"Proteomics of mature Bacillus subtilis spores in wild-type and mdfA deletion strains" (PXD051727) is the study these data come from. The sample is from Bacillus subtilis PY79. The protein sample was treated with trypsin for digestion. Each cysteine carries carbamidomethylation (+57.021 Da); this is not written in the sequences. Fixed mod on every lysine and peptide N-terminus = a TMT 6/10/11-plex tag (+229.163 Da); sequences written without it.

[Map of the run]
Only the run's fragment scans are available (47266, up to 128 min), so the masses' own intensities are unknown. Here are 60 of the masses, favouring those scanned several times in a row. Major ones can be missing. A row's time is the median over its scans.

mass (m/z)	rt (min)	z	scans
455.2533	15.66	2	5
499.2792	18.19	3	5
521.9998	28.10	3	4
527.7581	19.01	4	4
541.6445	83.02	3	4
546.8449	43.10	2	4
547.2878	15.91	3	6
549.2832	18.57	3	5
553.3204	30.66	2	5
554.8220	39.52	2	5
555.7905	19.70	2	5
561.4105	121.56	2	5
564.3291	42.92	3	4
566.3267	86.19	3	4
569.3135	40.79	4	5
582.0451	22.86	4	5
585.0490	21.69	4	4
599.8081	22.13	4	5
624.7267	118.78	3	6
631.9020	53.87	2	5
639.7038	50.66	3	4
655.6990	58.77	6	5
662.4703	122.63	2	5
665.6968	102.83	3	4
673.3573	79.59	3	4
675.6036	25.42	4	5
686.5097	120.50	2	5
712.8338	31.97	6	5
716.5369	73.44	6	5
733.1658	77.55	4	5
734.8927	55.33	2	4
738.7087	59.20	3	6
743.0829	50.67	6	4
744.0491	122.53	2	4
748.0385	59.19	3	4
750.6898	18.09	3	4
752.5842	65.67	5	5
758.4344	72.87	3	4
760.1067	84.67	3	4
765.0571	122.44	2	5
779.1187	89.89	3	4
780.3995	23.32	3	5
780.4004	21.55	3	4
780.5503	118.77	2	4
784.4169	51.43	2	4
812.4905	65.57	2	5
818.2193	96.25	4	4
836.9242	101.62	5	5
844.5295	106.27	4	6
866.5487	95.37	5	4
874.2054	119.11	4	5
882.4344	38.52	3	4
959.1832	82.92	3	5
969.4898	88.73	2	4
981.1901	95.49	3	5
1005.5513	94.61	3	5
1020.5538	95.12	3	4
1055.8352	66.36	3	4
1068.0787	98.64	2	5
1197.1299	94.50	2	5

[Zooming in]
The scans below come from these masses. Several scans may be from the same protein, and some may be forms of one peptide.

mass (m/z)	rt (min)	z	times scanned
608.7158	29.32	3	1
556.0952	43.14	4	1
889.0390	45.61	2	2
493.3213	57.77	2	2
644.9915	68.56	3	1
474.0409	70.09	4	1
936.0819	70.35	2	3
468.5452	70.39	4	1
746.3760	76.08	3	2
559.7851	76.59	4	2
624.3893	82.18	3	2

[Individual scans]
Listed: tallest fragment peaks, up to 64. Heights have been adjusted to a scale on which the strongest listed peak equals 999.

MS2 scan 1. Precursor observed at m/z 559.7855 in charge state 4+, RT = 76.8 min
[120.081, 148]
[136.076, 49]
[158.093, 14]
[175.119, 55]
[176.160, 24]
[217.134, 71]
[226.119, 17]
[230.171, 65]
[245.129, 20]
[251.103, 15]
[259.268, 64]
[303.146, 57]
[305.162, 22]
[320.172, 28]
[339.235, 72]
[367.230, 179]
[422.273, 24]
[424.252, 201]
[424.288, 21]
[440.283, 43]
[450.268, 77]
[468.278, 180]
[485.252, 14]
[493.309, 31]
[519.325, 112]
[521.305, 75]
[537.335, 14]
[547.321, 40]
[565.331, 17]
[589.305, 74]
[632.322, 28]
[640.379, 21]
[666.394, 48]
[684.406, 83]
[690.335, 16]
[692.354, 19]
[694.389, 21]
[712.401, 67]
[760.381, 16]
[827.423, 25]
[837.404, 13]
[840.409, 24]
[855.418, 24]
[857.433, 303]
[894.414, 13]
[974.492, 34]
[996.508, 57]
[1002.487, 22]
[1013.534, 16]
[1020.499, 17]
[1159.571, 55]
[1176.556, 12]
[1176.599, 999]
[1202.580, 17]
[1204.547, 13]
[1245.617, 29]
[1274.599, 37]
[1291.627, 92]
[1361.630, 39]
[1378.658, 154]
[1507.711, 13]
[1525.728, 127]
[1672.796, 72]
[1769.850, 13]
Fragment matches: y1 = 175.119, y3 = 485.252, y4 = 632.322, y5 = 760.381, y6 = 857.433, y7 = 1013.534, y8 = 1176.599, b1 = 367.230, b2 = 468.278, b3 = 565.331, b4 = 712.401, y1-NH3 = 158.093, y2-NH3 = 305.162, y6-NH3 = 840.409, y7-NH3 = 996.508, y8-NH3 = 1159.571, y11-NH3 = 1507.711, b2-H2O = 450.268, b3-H2O = 547.321, b4-H2O = 694.389, a1 = 339.235, a2 = 440.283, a3 = 537.335, a4 = 684.406, internal PF-CO = 217.134, internal PQ = 226.119, internal PF = 245.129, internal YR = 320.172, Imm-F = 120.081, Imm-Y = 136.076, tag ion = 230.171
Putative peptide: HTPFFSNYRPQFYFR
Probability correct: 99%
Next best: none

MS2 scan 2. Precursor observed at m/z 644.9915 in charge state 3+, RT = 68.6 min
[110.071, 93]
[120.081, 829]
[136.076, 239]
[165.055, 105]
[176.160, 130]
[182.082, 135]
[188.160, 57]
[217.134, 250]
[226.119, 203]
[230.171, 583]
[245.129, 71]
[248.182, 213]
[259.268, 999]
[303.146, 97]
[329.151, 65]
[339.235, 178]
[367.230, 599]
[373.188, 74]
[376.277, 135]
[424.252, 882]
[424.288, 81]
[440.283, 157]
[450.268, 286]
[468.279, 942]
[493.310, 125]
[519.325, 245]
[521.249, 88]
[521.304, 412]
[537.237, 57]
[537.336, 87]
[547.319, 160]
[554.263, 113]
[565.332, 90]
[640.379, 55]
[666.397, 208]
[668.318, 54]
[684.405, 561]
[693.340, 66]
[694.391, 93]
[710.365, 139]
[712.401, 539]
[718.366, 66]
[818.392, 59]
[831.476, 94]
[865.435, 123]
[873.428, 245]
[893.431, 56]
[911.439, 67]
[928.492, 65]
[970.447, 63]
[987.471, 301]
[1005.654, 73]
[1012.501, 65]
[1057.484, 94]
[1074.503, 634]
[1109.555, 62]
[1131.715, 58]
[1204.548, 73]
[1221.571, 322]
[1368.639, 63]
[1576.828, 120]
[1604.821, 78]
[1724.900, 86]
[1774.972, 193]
Against scan 1, the neutral mass is about 303.16 Da lighter. Shared peaks include that scan's b1, b2, b3 and b4. Moved by the same mass: scan 1's y6 to 554.263 (y4 here), y7 to 710.365 (y5 here), y8 to 873.428 (y6 here).
Fragment matches: y1 = 182.082, y2 = 329.151, y4 = 554.263, y5 = 710.365, y6 = 873.428, y7 = 987.471, y8 = 1074.503, y9 = 1221.571, y10 = 1368.639, b1 = 367.230, b2 = 468.279, b3 = 565.332, b4 = 712.401, b11 = 1604.821, y4-NH3 = 537.237, y5-NH3 = 693.340, y7-NH3 = 970.447, y8-NH3 = 1057.484, y9-NH3 = 1204.548, b2-H2O = 450.268, b3-H2O = 547.319, b4-H2O = 694.391, b6-H2O = 928.492, a1 = 339.235, a2 = 440.283, a3 = 537.336, a4 = 684.405, a11 = 1576.828, internal PF-CO = 217.134, internal PQ = 226.119, internal PF = 245.129, internal PQF = 373.188, internal SNYR = 521.249, Imm-H = 110.071, Imm-F = 120.081, Imm-Y = 136.076, tag ion = 230.171
Putative peptide: HTPFFSNYRPQFY
Probability correct: 99%
Next best: none

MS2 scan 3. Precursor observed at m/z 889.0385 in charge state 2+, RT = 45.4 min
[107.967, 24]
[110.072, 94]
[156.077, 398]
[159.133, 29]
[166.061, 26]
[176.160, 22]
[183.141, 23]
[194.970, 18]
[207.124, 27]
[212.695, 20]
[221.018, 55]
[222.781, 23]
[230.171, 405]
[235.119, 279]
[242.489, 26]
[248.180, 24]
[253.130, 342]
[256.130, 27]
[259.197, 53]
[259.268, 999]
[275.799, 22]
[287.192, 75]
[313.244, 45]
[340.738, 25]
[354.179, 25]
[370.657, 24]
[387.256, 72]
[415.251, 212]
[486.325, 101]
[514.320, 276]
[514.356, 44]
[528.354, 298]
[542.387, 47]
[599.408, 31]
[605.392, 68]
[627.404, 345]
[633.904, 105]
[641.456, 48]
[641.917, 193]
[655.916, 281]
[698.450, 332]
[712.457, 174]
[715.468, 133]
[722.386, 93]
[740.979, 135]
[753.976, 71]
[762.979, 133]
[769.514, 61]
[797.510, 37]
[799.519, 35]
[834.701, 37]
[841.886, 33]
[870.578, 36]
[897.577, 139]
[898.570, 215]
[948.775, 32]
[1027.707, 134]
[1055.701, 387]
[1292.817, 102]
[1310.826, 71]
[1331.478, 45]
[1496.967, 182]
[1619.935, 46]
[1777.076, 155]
Fragment matches: y1 = 156.077, y2 = 253.130, y3 = 354.179, y7 = 722.386, b1 = 287.192, b2 = 415.251, b3 = 514.320, b4 = 627.404, b6 = 1055.701, b6^2+ = 528.354, b8^2+ = 605.392, b9 = 1310.826, b9^2+ = 655.916, b10^2+ = 712.457, b11^2+ = 762.979, y2-H2O = 235.119, b9-H2O = 1292.817, b11-H2O^2+ = 753.976, a1 = 259.197, a2 = 387.256, a3 = 486.325, a4 = 599.408, a6 = 1027.707, prec = 1777.076, internal PGT = 256.130, internal LAK = 542.387, internal VLAK = 641.456, Imm-H = 110.072, tag ion = 230.171
Putative peptide: GQVLAKPGTITPH
Probability correct: 99%
Next best: none

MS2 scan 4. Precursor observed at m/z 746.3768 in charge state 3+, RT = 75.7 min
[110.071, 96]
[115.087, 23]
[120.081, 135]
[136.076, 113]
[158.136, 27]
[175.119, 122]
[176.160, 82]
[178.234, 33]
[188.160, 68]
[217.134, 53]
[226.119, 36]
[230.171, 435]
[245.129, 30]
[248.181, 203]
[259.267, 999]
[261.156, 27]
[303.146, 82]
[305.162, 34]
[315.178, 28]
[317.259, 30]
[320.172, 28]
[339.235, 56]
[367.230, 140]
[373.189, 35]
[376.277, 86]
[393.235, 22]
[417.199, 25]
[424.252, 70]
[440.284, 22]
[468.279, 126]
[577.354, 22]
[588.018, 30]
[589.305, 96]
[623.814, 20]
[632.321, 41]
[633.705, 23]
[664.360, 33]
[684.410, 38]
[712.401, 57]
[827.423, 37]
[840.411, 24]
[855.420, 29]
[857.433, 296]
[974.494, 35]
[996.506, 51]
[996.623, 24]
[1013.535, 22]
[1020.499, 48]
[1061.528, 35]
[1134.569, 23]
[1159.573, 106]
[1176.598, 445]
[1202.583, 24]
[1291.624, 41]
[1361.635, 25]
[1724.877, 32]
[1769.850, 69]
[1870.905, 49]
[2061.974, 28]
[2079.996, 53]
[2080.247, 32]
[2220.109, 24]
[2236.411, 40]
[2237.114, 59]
Compared with scan 1, the neutral mass is about 1.00 Da heavier. Shared peaks include that scan's b1, b2, b4, y1, y4, y6, y7 and y8.
Fragment matches: y1 = 175.119, y4 = 632.321, y6 = 857.433, y7 = 1013.535, y8 = 1176.598, y9 = 1291.624, y13 = 1769.850, y14 = 1870.905, b1 = 367.230, b2 = 468.279, b4 = 712.401, b7 = 1061.528, y2-NH3 = 305.162, y6-NH3 = 840.411, y7-NH3 = 996.506, y8-NH3 = 1159.573, y10-NH3 = 1361.635, a1 = 339.235, a2 = 440.284, a4 = 684.410, prec = 2237.114, internal PQF = 373.189, Imm-H = 110.071, Imm-F = 120.081, Imm-Y = 136.076, tag ion = 230.171
Putative peptide: HTPFFSN(+0.98)YRPQFYFR
Probability correct: 99%
Next best: none

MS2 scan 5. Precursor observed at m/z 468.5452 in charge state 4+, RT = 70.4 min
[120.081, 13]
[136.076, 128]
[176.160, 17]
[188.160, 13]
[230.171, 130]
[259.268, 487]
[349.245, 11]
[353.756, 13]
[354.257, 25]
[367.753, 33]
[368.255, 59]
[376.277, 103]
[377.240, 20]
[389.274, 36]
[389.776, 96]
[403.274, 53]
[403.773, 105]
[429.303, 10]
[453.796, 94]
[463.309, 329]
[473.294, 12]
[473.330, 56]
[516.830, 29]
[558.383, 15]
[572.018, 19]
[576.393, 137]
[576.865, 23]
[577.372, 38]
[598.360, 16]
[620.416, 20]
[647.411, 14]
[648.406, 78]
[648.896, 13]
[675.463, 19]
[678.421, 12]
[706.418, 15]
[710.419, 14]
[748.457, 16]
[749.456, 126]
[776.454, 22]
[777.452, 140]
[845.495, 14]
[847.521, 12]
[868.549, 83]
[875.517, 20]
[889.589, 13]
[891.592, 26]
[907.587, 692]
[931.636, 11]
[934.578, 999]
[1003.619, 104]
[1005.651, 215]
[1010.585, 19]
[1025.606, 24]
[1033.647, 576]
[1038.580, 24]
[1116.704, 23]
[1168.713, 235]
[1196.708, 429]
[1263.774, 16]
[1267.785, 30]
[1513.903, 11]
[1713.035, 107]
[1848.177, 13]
Fragment matches: y1 = 376.277, y2 = 463.309, y3 = 576.393, y4 = 675.463, b1 = 377.240, b2^2+ = 367.753, b3^2+ = 403.274, b4 = 934.578, b5 = 1033.647, b6 = 1196.708, b9^2+ = 748.457, y3-H2O = 558.383, a1 = 349.245, a5 = 1005.651, a6 = 1168.713, internal KA = 429.303, Imm-F = 120.081, Imm-Y = 136.076, tag ion = 230.171
Putative peptide: FKAEVYVLSK
Probability correct: 99%
Next best: none

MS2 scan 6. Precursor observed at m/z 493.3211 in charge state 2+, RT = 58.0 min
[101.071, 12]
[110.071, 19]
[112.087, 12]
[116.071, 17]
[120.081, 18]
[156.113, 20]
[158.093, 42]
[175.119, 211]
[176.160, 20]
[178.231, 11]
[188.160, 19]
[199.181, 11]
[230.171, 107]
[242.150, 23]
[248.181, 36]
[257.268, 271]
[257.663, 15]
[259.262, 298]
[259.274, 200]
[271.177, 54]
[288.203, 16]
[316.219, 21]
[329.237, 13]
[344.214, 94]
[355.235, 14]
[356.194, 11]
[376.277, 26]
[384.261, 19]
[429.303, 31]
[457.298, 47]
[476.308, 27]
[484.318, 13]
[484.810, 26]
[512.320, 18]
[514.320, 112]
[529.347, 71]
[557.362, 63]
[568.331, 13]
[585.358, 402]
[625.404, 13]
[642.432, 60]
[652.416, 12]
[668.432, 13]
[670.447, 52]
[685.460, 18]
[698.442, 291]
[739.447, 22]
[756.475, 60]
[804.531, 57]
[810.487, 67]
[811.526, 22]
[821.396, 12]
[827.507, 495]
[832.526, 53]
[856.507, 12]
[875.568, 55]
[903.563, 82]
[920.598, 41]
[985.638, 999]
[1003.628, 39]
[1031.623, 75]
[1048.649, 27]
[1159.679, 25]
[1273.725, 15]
Fragment matches: y1 = 175.119, y2 = 288.203, y5 = 529.347, y6 = 642.432, b1 = 344.214, b2 = 457.298, b3 = 514.320, b4 = 585.358, b5 = 698.442, b6 = 811.526, y1-NH3 = 158.093, y2-NH3 = 271.177, y3-NH3 = 384.261, y5-NH3 = 512.320, y6-NH3 = 625.404, b4-NH3 = 568.331, a1 = 316.219, a2 = 429.303, a4 = 557.362, a5 = 670.447, prec-H2O^2+ = 484.318, prec-NH3^2+ = 484.810, prec = 985.638, internal IGA = 242.150, internal IGAL = 355.235, Imm-R-NH3 = 112.087, tag ion = 230.171
Putative peptide: NIGALLR
Probability correct: 99%
Next best: none

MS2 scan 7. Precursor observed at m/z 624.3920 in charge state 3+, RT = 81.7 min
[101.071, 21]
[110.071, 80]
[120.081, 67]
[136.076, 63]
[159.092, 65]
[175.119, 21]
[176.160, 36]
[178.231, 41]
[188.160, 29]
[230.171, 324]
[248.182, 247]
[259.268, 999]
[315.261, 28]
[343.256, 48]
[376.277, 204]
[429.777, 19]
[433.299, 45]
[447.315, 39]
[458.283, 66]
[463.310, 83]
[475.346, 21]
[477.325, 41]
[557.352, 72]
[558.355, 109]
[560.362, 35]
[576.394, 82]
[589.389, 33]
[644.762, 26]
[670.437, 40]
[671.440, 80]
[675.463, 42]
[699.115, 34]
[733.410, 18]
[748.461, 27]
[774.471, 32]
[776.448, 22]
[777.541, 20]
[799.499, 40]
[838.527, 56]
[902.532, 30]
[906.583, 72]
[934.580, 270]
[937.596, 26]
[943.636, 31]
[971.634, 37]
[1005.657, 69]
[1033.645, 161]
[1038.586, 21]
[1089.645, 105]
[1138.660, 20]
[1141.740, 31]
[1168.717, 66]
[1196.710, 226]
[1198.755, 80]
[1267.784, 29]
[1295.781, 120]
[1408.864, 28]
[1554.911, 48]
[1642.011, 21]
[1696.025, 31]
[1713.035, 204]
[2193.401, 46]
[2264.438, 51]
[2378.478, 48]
Same neutral mass as scan 5, at another charge, but 11 min later. The peaks in common include scan 5's b4, b5, b6, y1, y2, y3 and y4.
Fragment matches: y1 = 376.277, y2 = 463.310, y3 = 576.394, y4 = 675.463, y5 = 838.527, y6 = 937.596, b4 = 934.580, b5 = 1033.645, b6 = 1196.710, b7 = 1295.781, b8 = 1408.864, a3 = 777.541, a4 = 906.583, a5 = 1005.657, a6 = 1168.717, a7 = 1267.784, Imm-F = 120.081, Imm-Y = 136.076, tag ion = 230.171
Putative peptide: FKAEVYVLSK
Probability correct: 99%
Next best: none

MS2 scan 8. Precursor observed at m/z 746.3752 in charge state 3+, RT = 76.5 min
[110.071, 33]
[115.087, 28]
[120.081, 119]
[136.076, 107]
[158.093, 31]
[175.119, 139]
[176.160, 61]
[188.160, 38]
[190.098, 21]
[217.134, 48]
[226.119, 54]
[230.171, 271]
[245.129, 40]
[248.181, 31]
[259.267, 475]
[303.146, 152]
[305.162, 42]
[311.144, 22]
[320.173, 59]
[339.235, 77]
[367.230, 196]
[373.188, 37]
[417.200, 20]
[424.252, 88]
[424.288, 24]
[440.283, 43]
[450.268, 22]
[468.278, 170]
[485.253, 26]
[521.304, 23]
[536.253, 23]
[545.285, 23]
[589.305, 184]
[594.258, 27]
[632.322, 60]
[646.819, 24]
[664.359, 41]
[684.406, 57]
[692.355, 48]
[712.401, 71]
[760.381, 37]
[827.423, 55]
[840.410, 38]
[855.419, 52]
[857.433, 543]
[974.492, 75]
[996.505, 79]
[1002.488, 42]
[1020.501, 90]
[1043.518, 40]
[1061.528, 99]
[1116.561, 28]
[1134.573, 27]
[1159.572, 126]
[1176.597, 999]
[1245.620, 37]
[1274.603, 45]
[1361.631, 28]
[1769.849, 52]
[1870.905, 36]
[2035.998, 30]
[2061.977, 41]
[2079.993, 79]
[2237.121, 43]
Same precursor as scan 4. Shared peaks include that scan's b4, b7, y1, y4, y6, y8, y13 and y14.
Fragment matches: y1 = 175.119, y3 = 485.253, y4 = 632.322, y5 = 760.381, y6 = 857.433, y8 = 1176.597, y13 = 1769.849, y14 = 1870.905, b1 = 367.230, b2 = 468.278, b4 = 712.401, b7 = 1061.528, y1-NH3 = 158.093, y2-NH3 = 305.162, y6-NH3 = 840.410, y7-NH3 = 996.505, y8-NH3 = 1159.572, y9-NH3 = 1274.603, y10-NH3 = 1361.631, b2-H2O = 450.268, b7-H2O = 1043.518, a1 = 339.235, a2 = 440.283, a4 = 684.406, prec = 2237.121, internal PF-CO = 217.134, internal PQ = 226.119, internal PF = 245.129, internal YR = 320.173, internal PQF = 373.188, internal PQFY = 536.253, internal YRPQ = 545.285, internal PFFSN(+0.98) = 594.258, Imm-H = 110.071, Imm-F = 120.081, Imm-Y = 136.076, tag ion = 230.171
Putative peptide: HTPFFSN(+0.98)YRPQFYFR
Probability correct: 99%
Next best: none

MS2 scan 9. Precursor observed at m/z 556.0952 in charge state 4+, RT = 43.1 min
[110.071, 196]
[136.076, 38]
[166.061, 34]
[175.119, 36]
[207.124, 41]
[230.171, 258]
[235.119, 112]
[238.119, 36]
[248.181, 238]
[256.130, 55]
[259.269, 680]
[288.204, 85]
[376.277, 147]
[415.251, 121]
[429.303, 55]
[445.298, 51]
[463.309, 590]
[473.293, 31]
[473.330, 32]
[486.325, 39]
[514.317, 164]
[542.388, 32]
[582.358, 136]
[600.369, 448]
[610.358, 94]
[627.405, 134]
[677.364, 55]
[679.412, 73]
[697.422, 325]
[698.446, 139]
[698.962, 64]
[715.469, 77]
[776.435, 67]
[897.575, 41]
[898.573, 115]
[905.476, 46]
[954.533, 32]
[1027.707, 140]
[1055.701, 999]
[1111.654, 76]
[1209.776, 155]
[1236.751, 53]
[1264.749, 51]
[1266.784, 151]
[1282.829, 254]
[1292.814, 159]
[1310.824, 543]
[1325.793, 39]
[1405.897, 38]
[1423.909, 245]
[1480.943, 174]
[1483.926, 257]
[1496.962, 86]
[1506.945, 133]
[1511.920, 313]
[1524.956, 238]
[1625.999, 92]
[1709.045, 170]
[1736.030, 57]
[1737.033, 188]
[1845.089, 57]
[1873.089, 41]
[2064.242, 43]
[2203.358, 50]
Compared with scan 3, the neutral mass is about 444.29 Da heavier. The peaks in common include scan 3's b2, b3, b4, b6 and b9. Shifted by that mass: that scan's y1 to 600.369 (y3 here), y2 to 697.422 (y4 here).
Fragment matches: y1 = 376.277, y2 = 463.309, y3 = 600.369, y4 = 697.422, b2 = 415.251, b3 = 514.317, b4 = 627.405, b5 = 698.446, b6 = 1055.701, b8 = 1209.776, b9 = 1310.824, b10 = 1423.909, b11 = 1524.956, y2-H2O = 445.298, y3-H2O = 582.358, y4-H2O = 679.412, b9-H2O = 1292.814, b10-H2O = 1405.897, b11-H2O = 1506.945, a3 = 486.325, a6 = 1027.707, a9 = 1282.829, a11 = 1496.962, internal PH-CO = 207.124, internal PH = 235.119, internal PGT-H2O = 238.119, internal PGT = 256.130, internal AK = 429.303, internal LAK = 542.388, Imm-H = 110.071, tag ion = 230.171
Putative peptide: GQVLAKPGTITPHSK
Probability correct: 99%
Next best: none

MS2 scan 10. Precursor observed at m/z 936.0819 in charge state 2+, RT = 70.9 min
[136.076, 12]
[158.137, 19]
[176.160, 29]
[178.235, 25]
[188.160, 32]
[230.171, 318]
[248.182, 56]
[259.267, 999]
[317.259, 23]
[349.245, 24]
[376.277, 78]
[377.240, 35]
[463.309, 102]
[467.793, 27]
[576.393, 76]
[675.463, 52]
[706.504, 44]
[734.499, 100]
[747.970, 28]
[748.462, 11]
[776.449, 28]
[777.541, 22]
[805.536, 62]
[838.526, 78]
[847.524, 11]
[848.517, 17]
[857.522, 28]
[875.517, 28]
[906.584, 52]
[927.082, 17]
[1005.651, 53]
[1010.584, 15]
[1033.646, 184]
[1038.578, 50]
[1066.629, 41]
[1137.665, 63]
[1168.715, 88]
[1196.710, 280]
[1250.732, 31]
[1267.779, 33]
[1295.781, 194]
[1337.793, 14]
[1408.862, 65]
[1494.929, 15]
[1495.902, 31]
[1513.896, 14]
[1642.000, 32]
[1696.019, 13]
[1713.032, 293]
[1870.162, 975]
Same neutral mass as scan 5, in a different charge state and at about the same time. Shared peaks include scan 5's b1, b5, b6, y1, y2, y3 and y4.
Fragment matches: y1 = 376.277, y2 = 463.309, y3 = 576.393, y4 = 675.463, y5 = 838.526, y7 = 1066.629, y8 = 1137.665, y9 = 1494.929, y9^2+ = 747.970, b1 = 377.240, b2 = 734.499, b3 = 805.536, b5 = 1033.646, b6 = 1196.710, b7 = 1295.781, b8 = 1408.862, b9 = 1495.902, a1 = 349.245, a2 = 706.504, a3 = 777.541, a5 = 1005.651, a6 = 1168.715, a7 = 1267.779, prec-H2O^2+ = 927.082, Imm-Y = 136.076, tag ion = 230.171
Putative peptide: FKAEVYVLSK
Probability correct: 99%
Next best: none

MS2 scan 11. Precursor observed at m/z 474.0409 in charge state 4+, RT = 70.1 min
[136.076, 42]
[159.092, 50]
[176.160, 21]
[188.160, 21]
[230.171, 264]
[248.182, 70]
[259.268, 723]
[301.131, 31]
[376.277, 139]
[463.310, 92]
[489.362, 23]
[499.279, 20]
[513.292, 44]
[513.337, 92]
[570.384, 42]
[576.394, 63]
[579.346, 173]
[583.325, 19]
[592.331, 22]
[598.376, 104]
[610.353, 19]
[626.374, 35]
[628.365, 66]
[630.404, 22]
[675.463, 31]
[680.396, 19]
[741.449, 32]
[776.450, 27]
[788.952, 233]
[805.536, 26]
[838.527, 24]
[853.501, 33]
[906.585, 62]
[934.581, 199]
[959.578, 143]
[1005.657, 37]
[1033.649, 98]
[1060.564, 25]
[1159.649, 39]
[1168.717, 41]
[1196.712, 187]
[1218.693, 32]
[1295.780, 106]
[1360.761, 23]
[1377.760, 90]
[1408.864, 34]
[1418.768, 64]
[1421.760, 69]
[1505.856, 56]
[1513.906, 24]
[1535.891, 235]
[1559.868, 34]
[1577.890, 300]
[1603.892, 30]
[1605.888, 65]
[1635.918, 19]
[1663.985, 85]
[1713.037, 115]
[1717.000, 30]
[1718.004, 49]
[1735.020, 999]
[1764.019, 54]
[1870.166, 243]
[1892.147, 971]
Fragment matches: no ion series assigned
Putative peptide: no peptide assigned

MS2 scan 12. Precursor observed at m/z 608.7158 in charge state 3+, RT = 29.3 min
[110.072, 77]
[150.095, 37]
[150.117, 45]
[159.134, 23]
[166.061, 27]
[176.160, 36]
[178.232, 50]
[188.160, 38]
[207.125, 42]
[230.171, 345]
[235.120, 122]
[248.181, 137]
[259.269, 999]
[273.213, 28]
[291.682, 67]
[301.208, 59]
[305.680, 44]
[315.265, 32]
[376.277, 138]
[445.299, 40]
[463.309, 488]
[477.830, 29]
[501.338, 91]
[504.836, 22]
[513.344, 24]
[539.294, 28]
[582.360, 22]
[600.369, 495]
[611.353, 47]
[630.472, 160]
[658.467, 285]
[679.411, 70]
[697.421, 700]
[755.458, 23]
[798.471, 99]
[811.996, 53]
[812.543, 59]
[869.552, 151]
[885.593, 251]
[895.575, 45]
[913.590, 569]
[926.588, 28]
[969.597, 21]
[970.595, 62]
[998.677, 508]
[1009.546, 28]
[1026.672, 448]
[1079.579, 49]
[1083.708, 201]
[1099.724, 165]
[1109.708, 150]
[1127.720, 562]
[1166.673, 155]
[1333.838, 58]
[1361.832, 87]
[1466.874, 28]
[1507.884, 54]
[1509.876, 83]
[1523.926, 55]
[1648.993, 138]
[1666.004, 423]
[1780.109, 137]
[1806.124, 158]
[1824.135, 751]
Against scan 9, the neutral mass is about 397.23 Da lighter. Recurring here: scan 9's y1, y2, y3 and y4. Shifted by that mass: scan 9's b6 to 658.467 (b2 here), b8 to 812.543 (b4 here), b9 to 913.590 (b5 here), b10 to 1026.672 (b6 here), b11 to 1127.720 (b7 here).
Fragment matches: y1 = 376.277, y2 = 463.309, y3 = 600.369, y4 = 697.421, y5 = 798.471, y9 = 1166.673, y10 = 1523.926, b1 = 301.208, b2 = 658.467, b4 = 812.543, b5 = 913.590, b6 = 1026.672, b7 = 1127.720, b9 = 1361.832, y2-H2O = 445.299, y3-H2O = 582.360, y3-H2O^2+ = 291.682, y4-H2O = 679.411, b5-H2O = 895.575, b6-H2O^2+ = 504.836, b7-H2O = 1109.708, a1 = 273.213, a2 = 630.472, a5 = 885.593, a6 = 998.677, a7 = 1099.724, a9 = 1333.838, prec = 1824.135, internal PH-CO = 207.125, internal PH = 235.120, Imm-H = 110.072, tag ion = 230.171
Putative peptide: AKPGTITPHSK
Probability correct: 99%
Next best: none

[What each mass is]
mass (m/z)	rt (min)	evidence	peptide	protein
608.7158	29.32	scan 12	AKPGTITPHSK	tuf
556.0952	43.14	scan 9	GQVLAKPGTITPHSK	tuf
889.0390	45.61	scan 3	GQVLAKPGTITPH	tuf
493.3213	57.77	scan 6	NIGALLR	tuf
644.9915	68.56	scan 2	HTPFFSNYRPQFY	tuf
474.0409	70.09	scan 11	unassigned	-
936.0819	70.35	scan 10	FKAEVYVLSK	tuf
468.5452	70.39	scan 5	FKAEVYVLSK	tuf
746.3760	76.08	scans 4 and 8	HTPFFSN(+0.98)YRPQFYFR	tuf
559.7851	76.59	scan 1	HTPFFSNYRPQFYFR	tuf
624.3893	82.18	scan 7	FKAEVYVLSK	tuf

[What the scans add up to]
- Scans 1, 2, 3, 4, 5, 6, 7, 8, 9, 10 and 12: 7 peptides of Elongation factor Tu (tuf, P33166). These scans cover residues 276-282, 292-316 and 322-336 of its 396 residues.